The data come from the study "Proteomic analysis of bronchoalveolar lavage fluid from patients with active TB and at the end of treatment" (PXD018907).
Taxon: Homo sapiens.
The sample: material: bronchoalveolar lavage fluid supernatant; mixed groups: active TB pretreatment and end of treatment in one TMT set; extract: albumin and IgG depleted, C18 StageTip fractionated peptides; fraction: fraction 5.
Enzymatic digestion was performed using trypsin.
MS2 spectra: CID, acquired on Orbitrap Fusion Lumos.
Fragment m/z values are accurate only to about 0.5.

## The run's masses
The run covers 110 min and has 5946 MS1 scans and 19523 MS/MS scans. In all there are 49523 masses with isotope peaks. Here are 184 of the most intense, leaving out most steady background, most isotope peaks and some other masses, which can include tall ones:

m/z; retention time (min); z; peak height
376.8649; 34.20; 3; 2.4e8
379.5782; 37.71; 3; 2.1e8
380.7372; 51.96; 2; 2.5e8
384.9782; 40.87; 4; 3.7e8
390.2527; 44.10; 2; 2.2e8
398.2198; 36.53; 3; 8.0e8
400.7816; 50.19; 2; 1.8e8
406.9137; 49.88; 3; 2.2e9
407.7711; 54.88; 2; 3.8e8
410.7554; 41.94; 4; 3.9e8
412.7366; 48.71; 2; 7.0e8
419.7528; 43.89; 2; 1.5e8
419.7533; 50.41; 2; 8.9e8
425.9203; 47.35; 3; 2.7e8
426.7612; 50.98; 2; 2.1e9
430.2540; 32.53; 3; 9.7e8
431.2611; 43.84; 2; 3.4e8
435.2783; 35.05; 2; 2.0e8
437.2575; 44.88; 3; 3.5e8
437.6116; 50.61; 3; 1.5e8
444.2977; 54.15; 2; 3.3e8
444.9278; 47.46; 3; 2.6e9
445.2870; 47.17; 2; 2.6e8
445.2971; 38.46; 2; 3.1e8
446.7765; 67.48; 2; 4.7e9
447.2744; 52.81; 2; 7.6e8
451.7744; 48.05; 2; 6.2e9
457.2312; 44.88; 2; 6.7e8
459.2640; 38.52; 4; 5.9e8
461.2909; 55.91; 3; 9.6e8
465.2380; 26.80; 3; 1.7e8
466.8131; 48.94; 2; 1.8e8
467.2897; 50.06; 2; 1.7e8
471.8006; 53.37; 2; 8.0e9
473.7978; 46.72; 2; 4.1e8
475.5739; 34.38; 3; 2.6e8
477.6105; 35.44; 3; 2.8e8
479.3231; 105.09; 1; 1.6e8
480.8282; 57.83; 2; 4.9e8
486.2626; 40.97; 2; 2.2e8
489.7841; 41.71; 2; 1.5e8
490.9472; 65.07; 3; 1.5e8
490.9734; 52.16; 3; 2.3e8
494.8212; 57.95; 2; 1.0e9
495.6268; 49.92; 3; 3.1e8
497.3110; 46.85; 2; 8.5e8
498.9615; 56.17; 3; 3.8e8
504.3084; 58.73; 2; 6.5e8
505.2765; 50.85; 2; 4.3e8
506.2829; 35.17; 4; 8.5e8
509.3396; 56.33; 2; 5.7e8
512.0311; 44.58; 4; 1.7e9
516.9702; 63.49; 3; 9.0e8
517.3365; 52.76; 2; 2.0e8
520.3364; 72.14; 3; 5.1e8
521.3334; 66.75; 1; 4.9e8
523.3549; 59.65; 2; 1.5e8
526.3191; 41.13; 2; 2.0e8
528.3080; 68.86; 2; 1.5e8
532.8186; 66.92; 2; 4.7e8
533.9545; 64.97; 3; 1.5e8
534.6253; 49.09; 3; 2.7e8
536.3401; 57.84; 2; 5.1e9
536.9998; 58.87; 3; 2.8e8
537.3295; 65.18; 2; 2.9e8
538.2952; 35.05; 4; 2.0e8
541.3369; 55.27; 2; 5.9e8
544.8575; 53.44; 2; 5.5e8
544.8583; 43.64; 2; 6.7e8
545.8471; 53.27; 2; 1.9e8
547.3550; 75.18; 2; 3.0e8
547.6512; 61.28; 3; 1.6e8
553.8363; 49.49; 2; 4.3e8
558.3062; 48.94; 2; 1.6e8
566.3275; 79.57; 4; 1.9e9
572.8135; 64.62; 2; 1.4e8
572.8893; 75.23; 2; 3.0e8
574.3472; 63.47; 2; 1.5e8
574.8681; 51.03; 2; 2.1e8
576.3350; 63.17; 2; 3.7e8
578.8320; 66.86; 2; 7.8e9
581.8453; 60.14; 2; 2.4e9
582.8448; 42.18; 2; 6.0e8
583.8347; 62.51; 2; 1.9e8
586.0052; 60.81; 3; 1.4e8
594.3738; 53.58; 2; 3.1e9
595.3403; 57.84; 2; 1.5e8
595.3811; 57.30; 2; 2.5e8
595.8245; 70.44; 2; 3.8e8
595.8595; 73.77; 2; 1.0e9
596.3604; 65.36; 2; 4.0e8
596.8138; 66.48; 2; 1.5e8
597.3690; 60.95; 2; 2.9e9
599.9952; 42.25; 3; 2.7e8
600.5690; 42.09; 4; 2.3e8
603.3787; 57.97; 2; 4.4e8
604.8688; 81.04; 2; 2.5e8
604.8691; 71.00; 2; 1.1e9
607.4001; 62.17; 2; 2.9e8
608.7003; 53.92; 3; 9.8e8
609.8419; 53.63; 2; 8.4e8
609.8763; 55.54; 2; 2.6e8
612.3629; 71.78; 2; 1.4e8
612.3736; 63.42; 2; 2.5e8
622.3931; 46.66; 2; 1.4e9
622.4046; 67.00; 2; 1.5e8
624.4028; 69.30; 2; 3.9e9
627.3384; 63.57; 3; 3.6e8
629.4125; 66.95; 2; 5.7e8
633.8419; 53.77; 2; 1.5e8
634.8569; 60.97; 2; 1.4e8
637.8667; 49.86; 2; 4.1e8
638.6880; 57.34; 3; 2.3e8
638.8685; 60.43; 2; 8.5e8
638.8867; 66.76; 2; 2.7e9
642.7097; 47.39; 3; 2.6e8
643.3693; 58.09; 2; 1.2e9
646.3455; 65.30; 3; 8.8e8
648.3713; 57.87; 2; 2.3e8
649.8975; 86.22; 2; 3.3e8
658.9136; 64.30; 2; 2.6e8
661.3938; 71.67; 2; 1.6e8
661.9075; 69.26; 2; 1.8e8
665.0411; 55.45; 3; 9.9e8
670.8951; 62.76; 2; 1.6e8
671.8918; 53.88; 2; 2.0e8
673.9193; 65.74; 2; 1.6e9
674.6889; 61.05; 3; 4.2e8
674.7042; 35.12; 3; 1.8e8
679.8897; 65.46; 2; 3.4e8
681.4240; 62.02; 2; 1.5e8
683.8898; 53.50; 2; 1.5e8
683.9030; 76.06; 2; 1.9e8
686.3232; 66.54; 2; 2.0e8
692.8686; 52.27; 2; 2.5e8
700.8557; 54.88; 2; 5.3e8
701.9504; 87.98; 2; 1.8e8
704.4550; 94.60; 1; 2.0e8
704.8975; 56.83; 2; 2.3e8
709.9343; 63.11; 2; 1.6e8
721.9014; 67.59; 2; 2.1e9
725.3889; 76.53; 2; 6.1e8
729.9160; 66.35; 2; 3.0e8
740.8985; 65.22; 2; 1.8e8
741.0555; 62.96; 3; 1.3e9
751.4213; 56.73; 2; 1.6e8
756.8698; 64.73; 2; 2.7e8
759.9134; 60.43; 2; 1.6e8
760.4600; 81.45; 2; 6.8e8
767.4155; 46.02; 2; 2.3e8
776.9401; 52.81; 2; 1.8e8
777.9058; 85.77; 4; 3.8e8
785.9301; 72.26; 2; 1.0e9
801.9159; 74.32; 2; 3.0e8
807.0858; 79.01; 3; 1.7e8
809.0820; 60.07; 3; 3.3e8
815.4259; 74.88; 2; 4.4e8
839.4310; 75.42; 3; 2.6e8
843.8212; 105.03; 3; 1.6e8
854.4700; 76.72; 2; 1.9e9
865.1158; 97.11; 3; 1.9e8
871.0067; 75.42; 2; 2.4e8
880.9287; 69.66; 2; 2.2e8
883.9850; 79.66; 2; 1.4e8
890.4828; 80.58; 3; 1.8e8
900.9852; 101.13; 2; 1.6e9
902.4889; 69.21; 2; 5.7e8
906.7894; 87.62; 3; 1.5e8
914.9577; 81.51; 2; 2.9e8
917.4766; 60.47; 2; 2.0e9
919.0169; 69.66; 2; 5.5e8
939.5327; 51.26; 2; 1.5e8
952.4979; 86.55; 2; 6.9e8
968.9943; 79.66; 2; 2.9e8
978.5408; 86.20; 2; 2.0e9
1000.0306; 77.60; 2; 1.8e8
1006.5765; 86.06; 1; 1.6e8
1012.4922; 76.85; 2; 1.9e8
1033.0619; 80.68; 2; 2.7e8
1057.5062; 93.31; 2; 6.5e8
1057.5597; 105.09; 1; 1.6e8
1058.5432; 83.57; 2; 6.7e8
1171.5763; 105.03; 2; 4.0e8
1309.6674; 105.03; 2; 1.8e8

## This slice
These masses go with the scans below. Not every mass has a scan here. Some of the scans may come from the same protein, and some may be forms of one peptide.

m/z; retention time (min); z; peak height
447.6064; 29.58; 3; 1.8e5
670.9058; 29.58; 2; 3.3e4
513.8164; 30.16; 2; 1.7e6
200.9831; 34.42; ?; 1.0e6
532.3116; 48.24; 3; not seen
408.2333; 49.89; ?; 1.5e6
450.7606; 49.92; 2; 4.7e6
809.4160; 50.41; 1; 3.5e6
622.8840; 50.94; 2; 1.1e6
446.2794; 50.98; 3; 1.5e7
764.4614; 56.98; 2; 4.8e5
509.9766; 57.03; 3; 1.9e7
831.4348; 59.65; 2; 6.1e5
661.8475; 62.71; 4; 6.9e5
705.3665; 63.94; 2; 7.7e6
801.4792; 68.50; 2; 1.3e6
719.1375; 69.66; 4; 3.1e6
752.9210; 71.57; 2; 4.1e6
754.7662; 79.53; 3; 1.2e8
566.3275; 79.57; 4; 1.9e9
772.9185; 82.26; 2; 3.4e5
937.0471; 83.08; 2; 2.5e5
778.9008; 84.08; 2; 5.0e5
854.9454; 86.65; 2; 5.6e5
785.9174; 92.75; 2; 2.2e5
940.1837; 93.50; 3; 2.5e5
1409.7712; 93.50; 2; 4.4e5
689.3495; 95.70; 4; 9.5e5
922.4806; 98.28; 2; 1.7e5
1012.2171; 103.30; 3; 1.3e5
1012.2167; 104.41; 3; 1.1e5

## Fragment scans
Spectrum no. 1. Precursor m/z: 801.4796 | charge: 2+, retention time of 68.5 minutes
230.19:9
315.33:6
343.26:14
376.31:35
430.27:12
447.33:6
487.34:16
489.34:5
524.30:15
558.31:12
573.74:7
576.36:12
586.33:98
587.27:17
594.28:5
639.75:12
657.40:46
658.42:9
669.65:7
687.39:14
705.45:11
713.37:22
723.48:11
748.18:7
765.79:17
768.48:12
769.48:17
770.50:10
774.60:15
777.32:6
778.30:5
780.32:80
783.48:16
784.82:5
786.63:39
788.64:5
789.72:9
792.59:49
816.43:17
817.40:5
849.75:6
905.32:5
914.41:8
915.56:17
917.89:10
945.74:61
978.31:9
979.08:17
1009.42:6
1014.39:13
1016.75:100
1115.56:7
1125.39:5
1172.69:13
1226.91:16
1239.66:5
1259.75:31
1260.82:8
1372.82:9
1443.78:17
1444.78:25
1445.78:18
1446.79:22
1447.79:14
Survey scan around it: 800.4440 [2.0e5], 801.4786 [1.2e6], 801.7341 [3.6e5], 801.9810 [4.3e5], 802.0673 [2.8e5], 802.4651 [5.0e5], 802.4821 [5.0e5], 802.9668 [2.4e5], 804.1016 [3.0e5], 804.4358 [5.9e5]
Ranked matches:
- (tmt)-LSGVTEEAPLK(tmt) (99%)
Protein: Alpha-1-antitrypsin (SERPINA1, P01009)
Marked peaks:
m/z 315.33: a1
m/z 343.26: b1
m/z 376.31: y1
m/z 430.27: b2
m/z 487.34: b3
m/z 489.34: y2
m/z 558.31: a4 or y8++
m/z 586.33: b4 or y3
m/z 657.40: y4
m/z 658.42: y4 iso1
m/z 669.65: b5-H2O
m/z 687.39: b5
m/z 768.48: y5-H2O
m/z 769.48: y5-NH3
m/z 770.50: y5-NH3 iso1
m/z 786.63: y5
m/z 788.64: a6
m/z 792.59: parent-H2O++
m/z 816.43: b6
m/z 817.40: b6 iso1
m/z 915.56: y6
m/z 945.74: b7
m/z 1016.75: y7
m/z 1115.56: y8
m/z 1172.69: y9
m/z 1226.91: b10
m/z 1259.75: y10
m/z 1260.82: y10 iso1

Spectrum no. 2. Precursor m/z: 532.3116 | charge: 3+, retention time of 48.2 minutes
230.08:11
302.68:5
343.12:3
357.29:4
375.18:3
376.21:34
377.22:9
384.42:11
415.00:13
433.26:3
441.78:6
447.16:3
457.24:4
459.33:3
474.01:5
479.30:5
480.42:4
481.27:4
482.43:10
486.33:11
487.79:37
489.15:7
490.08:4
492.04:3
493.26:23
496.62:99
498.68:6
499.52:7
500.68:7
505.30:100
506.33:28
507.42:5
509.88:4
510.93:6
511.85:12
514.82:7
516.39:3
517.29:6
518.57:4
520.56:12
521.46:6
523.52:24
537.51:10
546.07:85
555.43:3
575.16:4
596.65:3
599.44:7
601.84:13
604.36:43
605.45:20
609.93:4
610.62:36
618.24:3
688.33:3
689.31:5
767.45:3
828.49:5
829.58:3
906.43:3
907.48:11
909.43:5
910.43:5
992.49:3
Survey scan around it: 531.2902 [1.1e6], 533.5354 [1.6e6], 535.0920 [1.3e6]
Ranked matches:
- K(tmt)QINDYVEK(tmt) (90%)
Protein: Alpha-1-antitrypsin (SERPINA1, P01009)
Marked peaks:
m/z 357.29: b4++
m/z 376.21: y1
m/z 377.22: y1 iso1
m/z 384.42: y4++
m/z 415.00: b5++
m/z 441.78: y5++
m/z 486.33: b2
m/z 496.62: b6++
m/z 505.30: y2
m/z 506.33: y2 iso1
m/z 546.07: b7++
m/z 555.43: y7++
m/z 599.44: b3
m/z 604.36: y3
m/z 605.45: y3 iso1
m/z 610.62: b8++
m/z 767.45: y4
m/z 828.49: b5
m/z 829.58: b5 iso1

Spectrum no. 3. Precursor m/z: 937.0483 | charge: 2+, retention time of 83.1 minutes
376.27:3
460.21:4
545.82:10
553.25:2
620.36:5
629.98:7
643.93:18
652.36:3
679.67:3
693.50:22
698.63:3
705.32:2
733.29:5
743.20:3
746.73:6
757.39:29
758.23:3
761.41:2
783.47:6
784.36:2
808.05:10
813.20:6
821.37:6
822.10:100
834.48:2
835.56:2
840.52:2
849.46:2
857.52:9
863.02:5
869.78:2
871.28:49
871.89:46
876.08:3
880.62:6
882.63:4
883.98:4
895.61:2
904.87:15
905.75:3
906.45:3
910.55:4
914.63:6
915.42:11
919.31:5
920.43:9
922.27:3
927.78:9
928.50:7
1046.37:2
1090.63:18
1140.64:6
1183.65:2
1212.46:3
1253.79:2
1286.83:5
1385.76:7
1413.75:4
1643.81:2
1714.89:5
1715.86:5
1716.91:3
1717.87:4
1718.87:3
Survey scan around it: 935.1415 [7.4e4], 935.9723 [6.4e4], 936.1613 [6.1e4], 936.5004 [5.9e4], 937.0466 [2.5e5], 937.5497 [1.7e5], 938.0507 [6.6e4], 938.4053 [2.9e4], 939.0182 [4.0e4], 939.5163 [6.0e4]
Ranked matches:
- (tmt)-TEC(cam)IK(tmt)PVVQEVL (99%)
Protein: Complement component C6 (C6, P13671)
Marked peaks:
m/z 460.21: b2
m/z 620.36: b3
m/z 643.93: b7++
m/z 693.50: b8++
m/z 705.32: a4
m/z 733.29: b4
m/z 757.39: b9++
m/z 783.47: y7
m/z 784.36: y7 iso1
m/z 822.10: b10++
m/z 871.28: b11++
m/z 927.78: parent-H2O++
m/z 1090.63: b5
m/z 1140.64: y8
m/z 1253.79: y9
m/z 1286.83: b7
m/z 1385.76: b8
m/z 1413.75: y10

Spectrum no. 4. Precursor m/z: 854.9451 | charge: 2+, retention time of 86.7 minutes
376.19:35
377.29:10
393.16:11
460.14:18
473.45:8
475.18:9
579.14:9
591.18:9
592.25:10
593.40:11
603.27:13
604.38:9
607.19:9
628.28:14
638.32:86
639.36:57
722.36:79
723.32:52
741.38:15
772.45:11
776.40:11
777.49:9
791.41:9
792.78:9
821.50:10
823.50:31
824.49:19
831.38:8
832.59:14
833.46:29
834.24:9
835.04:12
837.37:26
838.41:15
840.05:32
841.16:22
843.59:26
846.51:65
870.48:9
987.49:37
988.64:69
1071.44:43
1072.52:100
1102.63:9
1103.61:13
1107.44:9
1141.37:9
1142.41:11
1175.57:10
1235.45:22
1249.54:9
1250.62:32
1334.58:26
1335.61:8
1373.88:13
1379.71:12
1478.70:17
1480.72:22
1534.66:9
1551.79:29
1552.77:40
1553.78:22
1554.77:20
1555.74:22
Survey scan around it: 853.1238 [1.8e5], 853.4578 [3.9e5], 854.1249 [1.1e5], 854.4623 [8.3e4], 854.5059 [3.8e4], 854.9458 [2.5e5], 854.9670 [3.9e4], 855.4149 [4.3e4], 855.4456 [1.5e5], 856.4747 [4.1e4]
Ranked matches:
- (tmt)-TEFDFSDYVK(tmt) (99%)
Protein: Integrin alpha-L (ITGAL, P20701)
Marked peaks:
m/z 376.19: y1
m/z 377.29: y1 iso1
m/z 460.14: b2
m/z 475.18: y2
m/z 607.19: b3
m/z 638.32: y3
m/z 722.36: b4
m/z 987.49: y6
m/z 1071.44: b7
m/z 1102.63: y7
m/z 1249.54: y8

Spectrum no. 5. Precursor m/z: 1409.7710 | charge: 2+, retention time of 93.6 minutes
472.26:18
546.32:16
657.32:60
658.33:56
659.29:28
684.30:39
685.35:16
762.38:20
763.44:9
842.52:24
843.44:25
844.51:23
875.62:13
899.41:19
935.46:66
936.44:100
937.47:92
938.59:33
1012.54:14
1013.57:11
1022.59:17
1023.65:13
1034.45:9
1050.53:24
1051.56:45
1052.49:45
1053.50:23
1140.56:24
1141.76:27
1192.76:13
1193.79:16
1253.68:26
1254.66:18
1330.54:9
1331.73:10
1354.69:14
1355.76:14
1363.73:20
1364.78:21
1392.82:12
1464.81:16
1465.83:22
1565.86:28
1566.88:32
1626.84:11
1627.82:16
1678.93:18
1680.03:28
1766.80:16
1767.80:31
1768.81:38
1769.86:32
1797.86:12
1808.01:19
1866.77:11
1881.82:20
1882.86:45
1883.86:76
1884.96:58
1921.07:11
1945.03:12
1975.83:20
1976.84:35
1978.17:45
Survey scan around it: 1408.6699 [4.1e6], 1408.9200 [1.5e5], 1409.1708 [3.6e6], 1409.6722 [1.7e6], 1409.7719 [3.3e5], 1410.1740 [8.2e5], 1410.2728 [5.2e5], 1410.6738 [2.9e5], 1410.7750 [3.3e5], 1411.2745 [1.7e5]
Ranked matches:
- (tmt)-NQPDSQLQLTTGNGLFLSEGLK(tmt) (99%)
Protein: Alpha-1-antitrypsin (SERPINA1, P01009)
Marked peaks:
m/z 472.26: b2
m/z 546.32: y3
m/z 684.30: b4
m/z 685.35: b4 iso1
m/z 762.38: y5
m/z 763.44: y5 iso1
m/z 875.62: y6
m/z 899.41: b6
m/z 1012.54: b7
m/z 1013.57: b7 iso1
m/z 1022.59: y7
m/z 1023.65: y7 iso1
m/z 1140.56: b8
m/z 1192.76: y9
m/z 1253.68: b9
m/z 1254.66: b9 iso1
m/z 1354.69: b10
m/z 1355.76: b10 iso1
m/z 1363.73: y11
m/z 1364.78: y11 iso1
m/z 1464.81: y12
m/z 1565.86: y13
m/z 1566.88: y13 iso1
m/z 1626.84: b13
m/z 1678.93: y14

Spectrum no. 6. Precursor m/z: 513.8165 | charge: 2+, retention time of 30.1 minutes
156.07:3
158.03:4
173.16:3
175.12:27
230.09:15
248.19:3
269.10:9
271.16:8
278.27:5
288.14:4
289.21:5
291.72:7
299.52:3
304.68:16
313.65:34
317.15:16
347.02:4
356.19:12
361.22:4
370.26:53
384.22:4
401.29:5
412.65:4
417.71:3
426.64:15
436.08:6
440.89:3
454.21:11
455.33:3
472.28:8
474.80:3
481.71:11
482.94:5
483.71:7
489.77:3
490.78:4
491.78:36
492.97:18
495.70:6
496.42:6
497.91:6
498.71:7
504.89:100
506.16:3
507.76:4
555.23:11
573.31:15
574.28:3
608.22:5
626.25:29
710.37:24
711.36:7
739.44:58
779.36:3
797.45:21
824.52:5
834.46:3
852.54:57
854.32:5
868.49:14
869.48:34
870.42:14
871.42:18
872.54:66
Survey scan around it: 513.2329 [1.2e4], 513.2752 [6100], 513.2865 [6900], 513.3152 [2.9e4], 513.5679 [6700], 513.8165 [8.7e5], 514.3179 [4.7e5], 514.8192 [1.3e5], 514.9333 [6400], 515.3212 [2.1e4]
Ranked matches:
- (tmt)-SHTALLR (99%)
Protein: Lysosome-associated membrane glycoprotein 2 (LAMP2, P13473)
Marked peaks:
m/z 158.03: y1-NH3
m/z 175.12: y1
m/z 271.16: y2-NH3
m/z 288.14: y2
m/z 289.21: a1
m/z 313.65: b4++
m/z 317.15: b1
m/z 356.19: y6++
m/z 370.26: b5++
m/z 384.22: y3-NH3
m/z 401.29: y3
m/z 454.21: b2
m/z 472.28: y4
m/z 504.89: parent-H2O++
m/z 555.23: b3
m/z 573.31: y5
m/z 574.28: y5 iso1
m/z 608.22: b4-H2O
m/z 626.25: b4
m/z 710.37: y6
m/z 739.44: b5
m/z 824.52: a6
m/z 834.46: b6-H2O
m/z 852.54: b6

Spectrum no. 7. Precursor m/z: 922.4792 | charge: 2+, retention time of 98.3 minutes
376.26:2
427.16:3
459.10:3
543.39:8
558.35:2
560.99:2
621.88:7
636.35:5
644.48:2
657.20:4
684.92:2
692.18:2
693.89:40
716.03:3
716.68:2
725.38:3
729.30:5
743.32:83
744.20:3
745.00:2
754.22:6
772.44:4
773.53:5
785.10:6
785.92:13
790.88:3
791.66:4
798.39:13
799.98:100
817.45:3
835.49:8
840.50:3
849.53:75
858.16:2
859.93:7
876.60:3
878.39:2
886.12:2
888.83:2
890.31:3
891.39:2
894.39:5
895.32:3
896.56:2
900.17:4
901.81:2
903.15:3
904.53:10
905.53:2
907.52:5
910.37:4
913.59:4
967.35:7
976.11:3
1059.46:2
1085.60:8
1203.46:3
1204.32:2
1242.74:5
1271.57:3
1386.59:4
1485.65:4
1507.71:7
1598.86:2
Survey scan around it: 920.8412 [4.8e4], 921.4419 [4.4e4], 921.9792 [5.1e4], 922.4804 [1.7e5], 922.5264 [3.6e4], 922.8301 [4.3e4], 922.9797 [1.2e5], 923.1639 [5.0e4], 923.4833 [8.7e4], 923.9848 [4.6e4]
Ranked matches:
- (tmt)-NDVVQHYWDVLVQ (99%)
Protein: Lysosome-associated membrane glycoprotein 2 (LAMP2, P13473)
Marked peaks:
m/z 459.10: b2
m/z 558.35: b3
m/z 657.20: b4
m/z 743.32: b10++
m/z 799.98: b11++
m/z 849.53: b12++
m/z 894.39: a6
m/z 904.53: b6-H2O or y7-H2O
m/z 913.59: parent-H2O++
m/z 1059.46: y8
m/z 1085.60: b7
m/z 1271.57: b8
m/z 1386.59: b9
m/z 1485.65: b10
m/z 1598.86: b11

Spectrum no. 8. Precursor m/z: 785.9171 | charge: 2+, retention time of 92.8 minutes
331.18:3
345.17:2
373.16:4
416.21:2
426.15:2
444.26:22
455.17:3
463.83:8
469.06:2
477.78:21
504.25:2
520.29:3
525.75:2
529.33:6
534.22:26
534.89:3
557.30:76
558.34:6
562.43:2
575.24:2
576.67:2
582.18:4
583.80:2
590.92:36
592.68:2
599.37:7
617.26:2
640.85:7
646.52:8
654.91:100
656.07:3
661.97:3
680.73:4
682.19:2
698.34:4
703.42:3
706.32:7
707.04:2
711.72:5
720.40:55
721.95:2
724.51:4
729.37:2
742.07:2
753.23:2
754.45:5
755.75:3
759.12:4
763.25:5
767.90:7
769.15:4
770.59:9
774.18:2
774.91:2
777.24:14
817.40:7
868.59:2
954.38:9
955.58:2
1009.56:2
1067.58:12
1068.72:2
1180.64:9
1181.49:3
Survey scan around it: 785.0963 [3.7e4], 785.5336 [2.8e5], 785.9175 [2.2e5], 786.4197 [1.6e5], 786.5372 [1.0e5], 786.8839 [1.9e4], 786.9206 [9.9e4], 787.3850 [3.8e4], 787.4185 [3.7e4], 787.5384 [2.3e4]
Ranked matches:
- (tmt)-DVMQNHLLQML (99%)
Protein: Glucose-6-phosphate 1-dehydrogenase (G6PD, P11413)
Marked peaks:
m/z 345.17: b1
m/z 373.16: y3-H2O
m/z 416.21: a2
m/z 426.15: b2-H2O
m/z 444.26: b2
m/z 477.78: b6++
m/z 504.25: y4
m/z 534.22: b7++
m/z 557.30: b3-H2O
m/z 558.34: b3-H2O iso1
m/z 590.92: b8++
m/z 599.37: y5-H2O
m/z 654.91: b9++
m/z 703.42: b4
m/z 720.40: b10++
m/z 754.45: y6
m/z 777.24: parent-H2O++
m/z 817.40: b5
m/z 954.38: b6
m/z 1067.58: b7
m/z 1068.72: b7 iso1
m/z 1180.64: b8
m/z 1181.49: b8 iso1

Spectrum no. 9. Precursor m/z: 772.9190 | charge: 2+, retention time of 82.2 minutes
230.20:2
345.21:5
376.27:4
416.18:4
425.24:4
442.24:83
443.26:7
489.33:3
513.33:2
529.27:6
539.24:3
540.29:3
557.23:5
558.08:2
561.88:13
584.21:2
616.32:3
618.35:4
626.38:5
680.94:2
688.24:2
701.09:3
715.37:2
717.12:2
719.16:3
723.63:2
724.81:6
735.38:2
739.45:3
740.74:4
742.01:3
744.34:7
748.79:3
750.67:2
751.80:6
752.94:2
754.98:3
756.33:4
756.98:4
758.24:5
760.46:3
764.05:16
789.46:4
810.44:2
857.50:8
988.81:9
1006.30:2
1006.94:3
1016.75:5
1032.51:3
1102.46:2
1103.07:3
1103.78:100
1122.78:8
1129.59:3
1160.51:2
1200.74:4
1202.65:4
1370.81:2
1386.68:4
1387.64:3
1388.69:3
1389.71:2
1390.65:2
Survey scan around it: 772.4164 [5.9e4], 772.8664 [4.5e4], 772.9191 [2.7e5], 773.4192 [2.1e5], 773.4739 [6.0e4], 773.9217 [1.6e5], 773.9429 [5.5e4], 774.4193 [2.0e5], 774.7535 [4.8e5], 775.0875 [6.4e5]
Ranked matches:
- (tmt)-DALSQLMN(deam)GPIR (98%)
Protein: Retinoid-inducible serine carboxypeptidase (SCPEP1, Q9HB40)
Marked peaks:
m/z 345.21: b1
m/z 416.18: b2
m/z 425.24: y4-NH3
m/z 442.24: y4
m/z 443.26: y4 iso1
m/z 529.27: b3
m/z 539.24: y5-H2O
m/z 557.23: y5
m/z 558.08: y5 iso1
m/z 616.32: b4
m/z 744.34: b5
m/z 764.05: parent-H2O++
m/z 857.50: b6
m/z 988.81: b7
m/z 1103.78: b8
m/z 1129.59: y10
m/z 1160.51: b9
m/z 1200.74: y11
m/z 1370.81: b11

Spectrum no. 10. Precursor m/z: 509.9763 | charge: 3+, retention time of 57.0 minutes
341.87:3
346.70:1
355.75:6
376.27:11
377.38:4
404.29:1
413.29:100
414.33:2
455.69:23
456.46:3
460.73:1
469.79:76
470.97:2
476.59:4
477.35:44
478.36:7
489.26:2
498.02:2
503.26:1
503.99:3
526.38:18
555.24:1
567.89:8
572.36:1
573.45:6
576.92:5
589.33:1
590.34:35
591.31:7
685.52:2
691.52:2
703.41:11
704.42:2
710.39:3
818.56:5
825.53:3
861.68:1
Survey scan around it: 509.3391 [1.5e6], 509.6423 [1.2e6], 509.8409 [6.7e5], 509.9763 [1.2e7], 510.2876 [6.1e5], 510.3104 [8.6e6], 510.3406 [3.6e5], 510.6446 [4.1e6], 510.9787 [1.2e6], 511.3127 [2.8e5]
Ranked matches:
- (tmt)-ELTHDIITK(tmt) (99%)
Protein: Alpha-1-antitrypsin (SERPINA1, P01009)
Marked peaks:
m/z 355.75: b4++
m/z 376.27: y1
m/z 413.29: b5++
m/z 469.79: b6++
m/z 477.35: y2
m/z 526.38: b7++
m/z 567.89: b8-H2O++
m/z 590.34: y3
m/z 591.31: y3 iso1
m/z 703.41: y4
m/z 704.42: y4 iso1
m/z 710.39: b4
m/z 818.56: y5
m/z 825.53: b5

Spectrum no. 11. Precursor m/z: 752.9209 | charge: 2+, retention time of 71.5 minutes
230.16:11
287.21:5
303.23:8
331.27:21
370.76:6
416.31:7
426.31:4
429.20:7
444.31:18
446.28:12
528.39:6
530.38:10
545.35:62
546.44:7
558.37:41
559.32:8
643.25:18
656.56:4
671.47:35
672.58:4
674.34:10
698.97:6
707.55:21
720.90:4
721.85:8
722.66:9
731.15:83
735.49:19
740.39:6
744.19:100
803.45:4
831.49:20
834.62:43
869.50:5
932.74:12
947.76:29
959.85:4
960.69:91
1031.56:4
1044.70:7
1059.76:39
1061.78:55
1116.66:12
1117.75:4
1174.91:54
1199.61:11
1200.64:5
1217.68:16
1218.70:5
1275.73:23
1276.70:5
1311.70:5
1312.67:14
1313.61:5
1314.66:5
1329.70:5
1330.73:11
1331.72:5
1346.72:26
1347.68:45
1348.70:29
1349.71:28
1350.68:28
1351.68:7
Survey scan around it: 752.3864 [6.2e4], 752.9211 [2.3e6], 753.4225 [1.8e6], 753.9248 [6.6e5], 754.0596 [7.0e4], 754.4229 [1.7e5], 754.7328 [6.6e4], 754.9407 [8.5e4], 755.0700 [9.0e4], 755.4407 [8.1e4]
Ranked matches:
- (tmt)-TLNIC(cam)EVGTIR (99%)
Protein: Complement component C6 (C6, P13671)
Marked peaks:
m/z 303.23: a1
m/z 331.27: b1
m/z 416.31: a2
m/z 426.31: b2-H2O
m/z 429.20: y4-NH3
m/z 444.31: b2
m/z 446.28: y4
m/z 528.39: y5-NH3
m/z 530.38: a3
m/z 545.35: y5
m/z 546.44: y5 iso1
m/z 558.37: b3
m/z 559.32: b3 iso1
m/z 656.56: y6-H2O
m/z 671.47: b4
m/z 672.58: b4 iso1
m/z 674.34: y6
m/z 744.19: parent-H2O++
m/z 803.45: a5
m/z 831.49: b5
m/z 834.62: y7
m/z 960.69: b6
m/z 1031.56: a7
m/z 1044.70: y9-NH3
m/z 1059.76: b7
m/z 1061.78: y9
m/z 1116.66: b8
m/z 1117.75: b8 iso1
m/z 1174.91: y10
m/z 1199.61: b9-H2O
m/z 1217.68: b9
m/z 1218.70: b9 iso1
m/z 1312.67: b10-H2O
m/z 1313.61: b10-H2O iso1
m/z 1330.73: b10
m/z 1331.72: b10 iso1

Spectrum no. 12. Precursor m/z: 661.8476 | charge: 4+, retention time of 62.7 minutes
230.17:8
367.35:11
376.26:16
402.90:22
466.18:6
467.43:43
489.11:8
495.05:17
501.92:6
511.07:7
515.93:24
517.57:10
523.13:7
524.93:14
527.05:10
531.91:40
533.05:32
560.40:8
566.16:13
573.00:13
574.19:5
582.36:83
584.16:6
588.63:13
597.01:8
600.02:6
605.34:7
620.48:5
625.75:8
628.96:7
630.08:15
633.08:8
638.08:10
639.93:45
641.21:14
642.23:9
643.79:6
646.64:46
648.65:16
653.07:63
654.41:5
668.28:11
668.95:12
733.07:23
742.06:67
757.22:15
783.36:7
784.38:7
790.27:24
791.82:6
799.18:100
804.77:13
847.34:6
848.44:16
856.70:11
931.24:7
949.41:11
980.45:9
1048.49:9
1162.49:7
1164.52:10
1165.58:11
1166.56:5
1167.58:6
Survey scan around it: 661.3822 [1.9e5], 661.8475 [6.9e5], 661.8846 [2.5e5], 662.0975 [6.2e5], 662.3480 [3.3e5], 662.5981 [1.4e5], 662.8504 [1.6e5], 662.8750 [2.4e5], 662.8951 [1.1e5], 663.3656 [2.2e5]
Ranked matches:
- LYHSEAFTVNFGDTEEAK(tmt)K(tmt) (99%)
Protein: Alpha-1-antitrypsin (SERPINA1, P01009)
Marked peaks:
m/z 367.35: y2++
m/z 376.26: y1
m/z 402.90: y3++
m/z 467.43: y4++
m/z 495.05: y9+++
m/z 515.93: b9-H2O++
m/z 524.93: b9++
m/z 531.91: y5++
m/z 566.16: y11+++
m/z 573.00: b10-H2O++
m/z 630.08: b5
m/z 639.93: y7++
m/z 668.28: y8++
m/z 742.06: y9++
m/z 757.22: b18+++
m/z 791.82: b14++
m/z 799.18: y10++
m/z 804.77: y3
m/z 847.34: b15-H2O++
m/z 848.44: b7 or y11++
m/z 856.70: b15++
m/z 949.41: b8
m/z 1048.49: b9
m/z 1162.49: b10

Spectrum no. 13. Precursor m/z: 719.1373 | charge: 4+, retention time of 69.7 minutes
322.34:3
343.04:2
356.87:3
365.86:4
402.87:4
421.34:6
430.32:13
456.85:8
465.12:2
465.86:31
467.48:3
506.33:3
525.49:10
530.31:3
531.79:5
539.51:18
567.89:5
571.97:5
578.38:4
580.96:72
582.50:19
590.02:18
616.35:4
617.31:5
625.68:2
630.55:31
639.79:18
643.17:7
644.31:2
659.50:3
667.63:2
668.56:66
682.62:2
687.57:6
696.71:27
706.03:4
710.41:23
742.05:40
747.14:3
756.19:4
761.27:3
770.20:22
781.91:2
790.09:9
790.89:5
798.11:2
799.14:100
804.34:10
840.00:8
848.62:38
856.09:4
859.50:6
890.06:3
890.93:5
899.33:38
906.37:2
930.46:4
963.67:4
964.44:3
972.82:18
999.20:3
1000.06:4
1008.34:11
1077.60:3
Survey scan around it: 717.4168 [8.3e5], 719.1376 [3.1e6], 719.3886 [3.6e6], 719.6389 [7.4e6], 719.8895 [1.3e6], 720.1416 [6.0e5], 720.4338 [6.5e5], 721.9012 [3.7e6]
Against scan 12, the neutral mass is about 229.16 Da heavier. The peaks in common include that scan's y3, y8++, y9++ and y10++. Moved by the same mass, divided by the ion's charge: scan 12's b5 to 859.50, y4++ to 582.50 (y6++ here).
Ranked matches:
- (tmt)-LYHSEAFTVNFGDTEEAK(tmt)K(tmt) (99%)
Protein: Alpha-1-antitrypsin (SERPINA1, P01009)
Marked peaks:
m/z 430.32: b5++
m/z 465.86: b6++
m/z 506.33: b2
m/z 539.51: b7++
m/z 582.50: y6++
m/z 590.02: b8++
m/z 630.55: b9-H2O++
m/z 639.79: b9++ or y7++
m/z 668.56: y8++
m/z 696.71: b10++
m/z 742.05: y9++
m/z 770.20: b11++
m/z 799.14: y10++
m/z 804.34: y3
m/z 848.62: y11++
m/z 856.09: b13++
m/z 859.50: b5
m/z 899.33: y12++
m/z 930.46: b6
m/z 972.82: y13++
m/z 1008.34: y14++
m/z 1077.60: b7

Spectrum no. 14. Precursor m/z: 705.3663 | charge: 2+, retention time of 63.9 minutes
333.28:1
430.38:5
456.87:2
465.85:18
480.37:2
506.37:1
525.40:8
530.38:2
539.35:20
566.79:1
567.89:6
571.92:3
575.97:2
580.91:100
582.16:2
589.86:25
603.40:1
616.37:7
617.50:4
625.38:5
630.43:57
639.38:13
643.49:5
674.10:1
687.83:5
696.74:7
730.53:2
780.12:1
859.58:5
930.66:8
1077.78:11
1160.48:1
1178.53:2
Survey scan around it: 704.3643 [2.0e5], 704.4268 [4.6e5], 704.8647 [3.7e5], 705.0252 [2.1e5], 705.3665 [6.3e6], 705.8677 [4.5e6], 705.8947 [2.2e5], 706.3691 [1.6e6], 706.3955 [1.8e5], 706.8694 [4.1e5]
Compared with scan 13, the neutral mass is about 1463.80 Da lighter. Recurring here: that scan's b5, b5++, b6, b6++, b7, b7++ and b8++.
Ranked matches:
- (tmt)-LYHSEAFTVN (99%)
Protein: Alpha-1-antitrypsin (SERPINA1, P01009)
Marked peaks:
m/z 333.28: y3
m/z 430.38: b5++
m/z 465.85: b6++
m/z 480.37: y4
m/z 525.40: y9-H2O++
m/z 539.35: b7++
m/z 580.91: b8-H2O++
m/z 589.86: b8++
m/z 625.38: b3-H2O
m/z 630.43: b9-H2O++
m/z 639.38: b9++
m/z 643.49: b3
m/z 730.53: b4
m/z 859.58: b5
m/z 930.66: b6
m/z 1077.78: b7

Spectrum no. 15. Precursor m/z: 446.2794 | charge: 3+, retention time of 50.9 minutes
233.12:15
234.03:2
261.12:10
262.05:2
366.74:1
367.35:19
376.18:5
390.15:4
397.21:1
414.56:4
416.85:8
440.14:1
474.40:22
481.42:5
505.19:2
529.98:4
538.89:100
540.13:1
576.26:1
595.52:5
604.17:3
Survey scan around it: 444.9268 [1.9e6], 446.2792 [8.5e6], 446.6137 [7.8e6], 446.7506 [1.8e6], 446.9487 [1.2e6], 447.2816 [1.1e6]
Ranked matches:
- FLEDVK(tmt)K(tmt) (99%)
Protein: Alpha-1-antitrypsin (SERPINA1, P01009)
Marked peaks:
m/z 233.12: a2
m/z 261.12: b2
m/z 367.35: y2++
m/z 376.18: y1
m/z 390.15: b3
m/z 416.85: y3++
m/z 474.40: y4++
m/z 481.42: b6++
m/z 505.19: b4
m/z 529.98: y5-H2O++
m/z 538.89: y5++
m/z 595.52: y6++
m/z 604.17: b5

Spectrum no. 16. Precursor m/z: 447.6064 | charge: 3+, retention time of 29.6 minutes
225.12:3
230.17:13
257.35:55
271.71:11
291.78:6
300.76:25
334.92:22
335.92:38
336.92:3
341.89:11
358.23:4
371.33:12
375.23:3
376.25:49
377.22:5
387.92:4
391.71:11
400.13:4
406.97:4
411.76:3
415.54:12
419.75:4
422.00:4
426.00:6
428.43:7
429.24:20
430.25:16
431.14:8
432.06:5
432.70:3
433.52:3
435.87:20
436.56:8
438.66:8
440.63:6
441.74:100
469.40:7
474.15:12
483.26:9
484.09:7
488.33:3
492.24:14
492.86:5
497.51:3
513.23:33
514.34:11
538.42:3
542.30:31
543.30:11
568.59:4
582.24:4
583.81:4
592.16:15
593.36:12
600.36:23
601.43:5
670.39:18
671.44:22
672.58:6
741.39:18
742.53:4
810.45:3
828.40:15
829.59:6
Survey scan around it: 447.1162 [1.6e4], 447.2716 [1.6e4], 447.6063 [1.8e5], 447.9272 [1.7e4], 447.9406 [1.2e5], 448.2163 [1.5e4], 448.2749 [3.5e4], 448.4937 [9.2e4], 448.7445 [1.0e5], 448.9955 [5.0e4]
Ranked matches:
- (tmt)-QAIQASHK(tmt) (99%)
Protein: Complement component C6 (C6, P13671)
Marked peaks:
m/z 257.35: y2++
m/z 300.76: y3++
m/z 335.92: b4++
m/z 371.33: b5++
m/z 376.25: y1
m/z 377.22: y1 iso1
m/z 429.24: b2
m/z 441.74: parent-H2O+++
m/z 483.26: b7++ or y7-H2O++
m/z 492.24: y7++
m/z 513.23: y2
m/z 542.30: b3
m/z 543.30: b3 iso1
m/z 600.36: y3
m/z 601.43: y3 iso1
m/z 670.39: b4
m/z 671.44: y4
m/z 672.58: y4 iso1
m/z 741.39: b5
m/z 742.53: b5 iso1
m/z 810.45: b6-H2O
m/z 828.40: b6
m/z 829.59: b6 iso1

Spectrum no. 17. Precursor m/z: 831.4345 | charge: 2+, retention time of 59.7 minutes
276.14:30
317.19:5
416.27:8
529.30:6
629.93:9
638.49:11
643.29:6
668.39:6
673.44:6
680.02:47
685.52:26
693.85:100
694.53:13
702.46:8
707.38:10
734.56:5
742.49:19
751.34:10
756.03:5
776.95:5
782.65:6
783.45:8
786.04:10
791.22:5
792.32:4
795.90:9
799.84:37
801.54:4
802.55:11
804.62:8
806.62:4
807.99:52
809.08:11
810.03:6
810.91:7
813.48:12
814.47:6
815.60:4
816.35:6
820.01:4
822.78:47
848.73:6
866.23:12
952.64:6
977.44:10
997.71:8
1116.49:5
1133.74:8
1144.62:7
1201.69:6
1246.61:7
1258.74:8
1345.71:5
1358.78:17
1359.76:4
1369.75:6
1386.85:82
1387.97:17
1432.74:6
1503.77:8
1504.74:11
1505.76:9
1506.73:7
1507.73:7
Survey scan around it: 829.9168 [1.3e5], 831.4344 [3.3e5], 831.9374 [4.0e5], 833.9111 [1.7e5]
Ranked matches:
- (tmt)-SVLRPSQFGGQPC(cam) (99%)
Protein: Complement component C6 (C6, P13671)
Marked peaks:
m/z 276.14: y2
m/z 317.19: b1
m/z 416.27: b2
m/z 529.30: b3
m/z 629.93: b10++
m/z 668.39: b4-NH3
m/z 673.44: y12++
m/z 685.52: b4
m/z 693.85: b11++
m/z 742.49: b12++
m/z 782.65: b5
m/z 822.78: parent-H2O++
m/z 977.44: y9
m/z 997.71: b7
m/z 1116.49: y10-NH3
m/z 1133.74: y10
m/z 1144.62: b8
m/z 1201.69: b9
m/z 1246.61: y11
m/z 1258.74: b10
m/z 1345.71: y12
m/z 1358.78: a11
m/z 1369.75: b11-NH3
m/z 1386.85: b11
m/z 1387.97: b11 iso1

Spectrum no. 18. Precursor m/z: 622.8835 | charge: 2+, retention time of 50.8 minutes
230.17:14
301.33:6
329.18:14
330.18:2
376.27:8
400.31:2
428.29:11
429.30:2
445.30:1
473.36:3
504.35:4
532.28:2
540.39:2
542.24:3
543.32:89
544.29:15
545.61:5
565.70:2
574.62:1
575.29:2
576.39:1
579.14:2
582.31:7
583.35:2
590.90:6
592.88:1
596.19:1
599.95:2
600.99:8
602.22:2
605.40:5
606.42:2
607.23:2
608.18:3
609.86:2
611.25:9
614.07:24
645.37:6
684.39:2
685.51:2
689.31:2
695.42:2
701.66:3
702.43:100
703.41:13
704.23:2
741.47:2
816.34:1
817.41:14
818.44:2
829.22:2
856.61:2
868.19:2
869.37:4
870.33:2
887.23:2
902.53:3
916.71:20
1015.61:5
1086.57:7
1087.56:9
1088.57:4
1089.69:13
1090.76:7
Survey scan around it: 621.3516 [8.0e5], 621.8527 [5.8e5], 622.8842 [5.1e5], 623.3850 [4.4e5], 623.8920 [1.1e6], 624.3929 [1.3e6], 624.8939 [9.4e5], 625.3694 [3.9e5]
Ranked matches:
- (tmt)-VVN(deam)PTQK(tmt) (99%)
Protein: Alpha-1-antitrypsin (SERPINA1, P01009) (or a close relative)
Marked peaks:
m/z 301.33: a1
m/z 329.18: b1
m/z 376.27: y1
m/z 400.31: a2
m/z 428.29: b2
m/z 429.30: b2 iso1
m/z 504.35: y2
m/z 543.32: b3
m/z 544.29: b3 iso1
m/z 605.40: y3
m/z 606.42: y3 iso1
m/z 614.07: parent-H2O++
m/z 684.39: y4-H2O
m/z 702.43: y4
m/z 703.41: y4 iso1
m/z 741.47: b5
m/z 817.41: y5
m/z 818.44: y5 iso1
m/z 869.37: b6
m/z 870.33: b6 iso1
m/z 916.71: y6

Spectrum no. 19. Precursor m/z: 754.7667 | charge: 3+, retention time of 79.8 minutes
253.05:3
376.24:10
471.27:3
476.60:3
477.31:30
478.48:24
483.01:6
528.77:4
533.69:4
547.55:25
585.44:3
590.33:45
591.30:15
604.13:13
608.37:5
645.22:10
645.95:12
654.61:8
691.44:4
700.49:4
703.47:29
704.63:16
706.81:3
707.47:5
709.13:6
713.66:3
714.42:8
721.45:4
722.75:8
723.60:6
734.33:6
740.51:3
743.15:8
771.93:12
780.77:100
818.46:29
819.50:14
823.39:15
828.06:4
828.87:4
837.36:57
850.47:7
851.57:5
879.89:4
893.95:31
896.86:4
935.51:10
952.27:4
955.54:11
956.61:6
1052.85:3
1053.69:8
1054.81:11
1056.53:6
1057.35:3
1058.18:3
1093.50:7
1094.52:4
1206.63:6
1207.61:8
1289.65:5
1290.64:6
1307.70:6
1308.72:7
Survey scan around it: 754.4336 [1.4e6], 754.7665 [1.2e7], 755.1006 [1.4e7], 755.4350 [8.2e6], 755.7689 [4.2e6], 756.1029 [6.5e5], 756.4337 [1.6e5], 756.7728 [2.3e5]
Against scan 10, this peptide measures about 734.37 Da heavier. The peaks in common include scan 10's y1, y2, y3, y4 and y5. Shifted by that mass, divided by the ion's charge: scan 10's b5++ to 780.77 (b11++ here), b6++ to 837.36 (b12++ here), b7++ to 893.95 (b13++ here).
Ranked matches:
- (tmt)-LQHLENELTHDIITK(tmt) (99%)
Protein: Alpha-1-antitrypsin (SERPINA1, P01009)
Marked peaks:
m/z 376.24: y1
m/z 471.27: b2
m/z 477.31: y2
m/z 528.77: y7++
m/z 547.55: b7++
m/z 585.44: y8++
m/z 590.33: y3
m/z 604.13: b8++
m/z 608.37: b3
m/z 654.61: b9++
m/z 703.47: y4
m/z 704.63: y4 iso1
m/z 706.81: y10++
m/z 721.45: b4
m/z 780.77: b11++
m/z 818.46: y5
m/z 819.50: y5 iso1
m/z 837.36: b12++
m/z 850.47: b5
m/z 851.57: b5 iso1
m/z 893.95: b13++
m/z 955.54: y6
m/z 956.61: y6 iso1
m/z 1056.53: y7
m/z 1057.35: y7 iso1
m/z 1093.50: b7
m/z 1094.52: b7 iso1
m/z 1206.63: b8
m/z 1289.65: b9-H2O
m/z 1290.64: b9-NH3
m/z 1307.70: b9

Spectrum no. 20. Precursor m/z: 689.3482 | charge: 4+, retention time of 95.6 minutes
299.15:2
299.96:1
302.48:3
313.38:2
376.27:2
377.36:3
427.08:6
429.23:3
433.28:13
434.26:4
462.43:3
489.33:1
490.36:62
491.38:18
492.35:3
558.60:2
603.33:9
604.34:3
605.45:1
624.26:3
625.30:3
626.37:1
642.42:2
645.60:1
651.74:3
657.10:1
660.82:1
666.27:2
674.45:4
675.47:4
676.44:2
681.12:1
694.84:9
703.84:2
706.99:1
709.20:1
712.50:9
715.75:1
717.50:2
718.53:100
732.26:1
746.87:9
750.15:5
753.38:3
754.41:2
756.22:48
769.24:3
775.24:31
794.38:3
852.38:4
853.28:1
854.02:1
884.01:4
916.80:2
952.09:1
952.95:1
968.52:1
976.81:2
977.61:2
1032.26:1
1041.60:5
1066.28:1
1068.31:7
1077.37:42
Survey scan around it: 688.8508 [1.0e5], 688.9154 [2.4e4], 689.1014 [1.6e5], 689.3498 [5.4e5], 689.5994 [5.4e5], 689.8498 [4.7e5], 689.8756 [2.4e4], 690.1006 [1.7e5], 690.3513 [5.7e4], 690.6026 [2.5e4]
Ranked matches: no peptide assigned

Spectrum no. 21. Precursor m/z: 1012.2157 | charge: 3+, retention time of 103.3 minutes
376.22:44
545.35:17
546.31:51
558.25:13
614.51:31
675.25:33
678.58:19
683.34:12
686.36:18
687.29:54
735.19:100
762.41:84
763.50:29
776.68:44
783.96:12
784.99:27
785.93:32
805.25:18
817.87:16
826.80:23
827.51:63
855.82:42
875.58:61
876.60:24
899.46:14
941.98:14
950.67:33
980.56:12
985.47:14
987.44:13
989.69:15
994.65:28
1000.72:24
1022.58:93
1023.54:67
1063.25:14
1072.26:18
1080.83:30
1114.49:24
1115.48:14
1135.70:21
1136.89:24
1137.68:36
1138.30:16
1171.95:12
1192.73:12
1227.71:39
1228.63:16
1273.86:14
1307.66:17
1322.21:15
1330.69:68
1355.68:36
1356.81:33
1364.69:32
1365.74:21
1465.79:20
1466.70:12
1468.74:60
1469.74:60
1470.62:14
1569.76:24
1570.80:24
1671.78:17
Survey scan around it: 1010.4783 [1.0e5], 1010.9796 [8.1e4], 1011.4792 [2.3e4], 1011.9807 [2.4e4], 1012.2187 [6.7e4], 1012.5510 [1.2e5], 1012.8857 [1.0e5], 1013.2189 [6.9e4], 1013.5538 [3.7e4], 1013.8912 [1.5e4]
Ranked matches:
- (tmt)-TLNQPDSQ(deam)LQLTTGN(deam)GLFLSEGLK(tmt) (45%)
- (tmt)-TLN(deam)QPDSQLQLTTGN(deam)GLFLSEGLK(tmt) (30%)
- (tmt)-TLNQ(deam)PDSQLQLTTGN(deam)GLFLSEGLK(tmt) (20%)
Protein: Alpha-1-antitrypsin (SERPINA1, P01009)
Marked peaks (best match):
m/z 376.22: y1
m/z 546.31: y3
m/z 558.25: b3
m/z 675.25: y4
m/z 686.36: b4
m/z 762.41: y5
m/z 763.50: y5 iso1
m/z 783.96: y13++
m/z 875.58: y6
m/z 876.60: y6 iso1
m/z 950.67: b16++
m/z 985.47: b7
m/z 1022.58: y7
m/z 1023.54: y7 iso1
m/z 1080.83: b18++
m/z 1114.49: b8
m/z 1115.48: b8 iso1
m/z 1135.70: y8
m/z 1192.73: y9
m/z 1227.71: b9
m/z 1228.63: b9 iso1
m/z 1273.86: b22++
m/z 1307.66: y10
m/z 1355.68: b10
m/z 1356.81: b10 iso1
m/z 1364.69: y11
m/z 1365.74: y11 iso1
m/z 1465.79: y12
m/z 1466.70: y12 iso1
m/z 1468.74: b11
m/z 1469.74: b11 iso1
m/z 1569.76: b12
m/z 1570.80: b12 iso1

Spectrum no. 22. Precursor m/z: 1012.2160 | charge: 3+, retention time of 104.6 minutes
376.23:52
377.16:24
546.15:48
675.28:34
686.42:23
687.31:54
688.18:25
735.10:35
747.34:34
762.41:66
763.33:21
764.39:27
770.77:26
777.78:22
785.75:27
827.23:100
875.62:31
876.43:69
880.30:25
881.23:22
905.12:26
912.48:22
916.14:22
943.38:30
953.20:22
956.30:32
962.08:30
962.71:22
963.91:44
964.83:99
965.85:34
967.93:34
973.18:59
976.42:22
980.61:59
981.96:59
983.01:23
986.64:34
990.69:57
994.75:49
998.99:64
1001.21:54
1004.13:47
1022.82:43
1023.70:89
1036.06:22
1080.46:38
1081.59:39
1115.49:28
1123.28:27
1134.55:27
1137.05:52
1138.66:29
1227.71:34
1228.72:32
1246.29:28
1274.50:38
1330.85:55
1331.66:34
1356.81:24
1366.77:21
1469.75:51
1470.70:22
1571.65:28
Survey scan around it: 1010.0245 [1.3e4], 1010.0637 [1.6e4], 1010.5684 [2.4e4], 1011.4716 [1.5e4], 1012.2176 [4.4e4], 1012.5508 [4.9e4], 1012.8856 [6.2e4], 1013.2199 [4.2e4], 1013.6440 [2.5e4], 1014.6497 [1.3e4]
Ranked matches:
- (tmt)-TLN(deam)QPDSQ(deam)LQLTTGNGLFLSEGLK(tmt) (35%)
- (tmt)-TLN(deam)QPDSQLQLTTGN(deam)GLFLSEGLK(tmt) (25%)
- (tmt)-TLN(deam)QPDSQLQ(deam)LTTGNGLFLSEGLK(tmt) (10%)
- (tmt)-TLNQ(deam)PDSQ(deam)LQLTTGNGLFLSEGLK(tmt) (10%)
Protein: Alpha-1-antitrypsin (SERPINA1, P01009), if the peptide is right
Marked peaks (best match):
m/z 376.23: y1
m/z 675.28: y4
m/z 687.31: b4
m/z 688.18: b4 iso1
m/z 762.41: y5
m/z 763.33: y5 iso1
m/z 785.75: b12++
m/z 875.62: y6
m/z 1080.46: b18++
m/z 1115.49: b8
m/z 1137.05: b19++
m/z 1469.75: b11
m/z 1470.70: b11 iso1

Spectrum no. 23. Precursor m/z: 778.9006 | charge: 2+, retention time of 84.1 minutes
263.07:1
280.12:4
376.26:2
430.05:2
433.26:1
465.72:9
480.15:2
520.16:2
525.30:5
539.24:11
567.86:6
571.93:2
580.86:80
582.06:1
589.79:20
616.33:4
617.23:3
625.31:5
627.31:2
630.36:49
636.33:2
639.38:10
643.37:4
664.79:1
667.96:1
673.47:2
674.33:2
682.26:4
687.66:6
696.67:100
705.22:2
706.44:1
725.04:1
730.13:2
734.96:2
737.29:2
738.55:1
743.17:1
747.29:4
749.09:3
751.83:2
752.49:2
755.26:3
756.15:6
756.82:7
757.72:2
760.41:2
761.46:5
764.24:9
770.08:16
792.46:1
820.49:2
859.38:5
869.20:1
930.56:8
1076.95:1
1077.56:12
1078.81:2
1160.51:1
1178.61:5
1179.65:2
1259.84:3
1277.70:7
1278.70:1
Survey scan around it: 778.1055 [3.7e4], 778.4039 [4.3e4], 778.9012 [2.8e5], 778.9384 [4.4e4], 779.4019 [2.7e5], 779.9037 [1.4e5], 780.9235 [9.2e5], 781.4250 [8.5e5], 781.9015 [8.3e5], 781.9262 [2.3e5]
Against scan 14, this peptide measures about 147.07 Da heavier. The peaks in common include scan 14's b3, b5, b6, b6++, b7, b7++, b8++ and b9++. Shifted by that mass: that scan's y4 to 627.31 (y5 here).
Ranked matches:
- (tmt)-LYHSEAFTVNF (99%)
Protein: Alpha-1-antitrypsin (SERPINA1, P01009)
Marked peaks:
m/z 280.12: y2
m/z 465.72: b6++
m/z 539.24: b7++
m/z 580.86: b8-H2O++
m/z 589.79: b8++
m/z 625.31: b3-H2O
m/z 627.31: y5
m/z 630.36: b9-H2O++
m/z 639.38: b9++
m/z 643.37: b3
m/z 696.67: b10++
m/z 770.08: parent-H2O++
m/z 859.38: b5
m/z 930.56: b6
m/z 1077.56: b7
m/z 1178.61: b8
m/z 1179.65: b8 iso1
m/z 1277.70: b9
m/z 1278.70: b9 iso1

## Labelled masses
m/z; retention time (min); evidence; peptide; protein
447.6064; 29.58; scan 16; (tmt)-QAIQASHK(tmt); C6
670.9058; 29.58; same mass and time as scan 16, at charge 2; (tmt)-QAIQASHK(tmt); C6
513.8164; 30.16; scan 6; (tmt)-SHTALLR; LAMP2
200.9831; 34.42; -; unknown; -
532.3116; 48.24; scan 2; K(tmt)QINDYVEK(tmt); SERPINA1
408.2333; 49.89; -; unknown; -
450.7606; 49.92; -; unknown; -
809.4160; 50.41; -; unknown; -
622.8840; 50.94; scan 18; (tmt)-VVN(deam)PTQK(tmt); SERPINA1 (or a close relative)
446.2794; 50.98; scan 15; FLEDVK(tmt)K(tmt); SERPINA1
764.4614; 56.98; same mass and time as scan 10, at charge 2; (tmt)-ELTHDIITK(tmt); SERPINA1
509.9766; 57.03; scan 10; (tmt)-ELTHDIITK(tmt); SERPINA1
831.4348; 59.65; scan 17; (tmt)-SVLRPSQFGGQPC(cam); C6
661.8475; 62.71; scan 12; LYHSEAFTVNFGDTEEAK(tmt)K(tmt); SERPINA1
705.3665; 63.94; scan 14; (tmt)-LYHSEAFTVN; SERPINA1
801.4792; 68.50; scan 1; (tmt)-LSGVTEEAPLK(tmt); SERPINA1
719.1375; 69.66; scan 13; (tmt)-LYHSEAFTVNFGDTEEAK(tmt)K(tmt); SERPINA1
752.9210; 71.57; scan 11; (tmt)-TLNIC(cam)EVGTIR; C6
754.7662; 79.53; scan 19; (tmt)-LQHLENELTHDIITK(tmt); SERPINA1
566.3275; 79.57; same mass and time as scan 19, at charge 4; (tmt)-LQHLENELTHDIITK(tmt); SERPINA1
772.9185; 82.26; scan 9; (tmt)-DALSQLMN(deam)GPIR; SCPEP1
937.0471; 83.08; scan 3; (tmt)-TEC(cam)IK(tmt)PVVQEVL; C6
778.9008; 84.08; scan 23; (tmt)-LYHSEAFTVNF; SERPINA1
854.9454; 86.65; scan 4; (tmt)-TEFDFSDYVK(tmt); ITGAL
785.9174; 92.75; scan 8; (tmt)-DVMQNHLLQML; G6PD
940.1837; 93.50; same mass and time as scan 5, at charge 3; (tmt)-NQPDSQLQLTTGNGLFLSEGLK(tmt); SERPINA1
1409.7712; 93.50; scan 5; (tmt)-NQPDSQLQLTTGNGLFLSEGLK(tmt); SERPINA1
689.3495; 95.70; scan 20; unknown; -
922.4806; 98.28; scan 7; (tmt)-NDVVQHYWDVLVQ; LAMP2
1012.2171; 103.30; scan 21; (tmt)-TLNQPDSQ(deam)LQLTTGN(deam)GLFLSEGLK(tmt) (site uncertain); SERPINA1
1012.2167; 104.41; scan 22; (tmt)-TLN(deam)QPDSQ(deam)LQLTTGNGLFLSEGLK(tmt) (only a guess); SERPINA1, if the peptide is right

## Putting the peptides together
- Scans 1, 2, 5, 10, 12, 13, 14, 15, 18, 19, 21 and 23: 11 peptides of Alpha-1-antitrypsin (SERPINA1, P01009). These scans cover residues 126-149, 154-187, 284-298, 342-352 and 412-418 of its 418 residues. 1 of the peptides could also come from a close relative. Scan 22 may belong here too.
- Scans 3, 11, 16 and 17: 4 peptides of Complement component C6 (C6, P13671). These scans cover residues 105-117, 301-308, 702-713 and 908-918 of its 934 residues.
- Scans 6 and 7: 2 peptides of Lysosome-associated membrane glycoprotein 2 (LAMP2, P13473). These scans cover residues 162-174 and 267-273 of its 410 residues.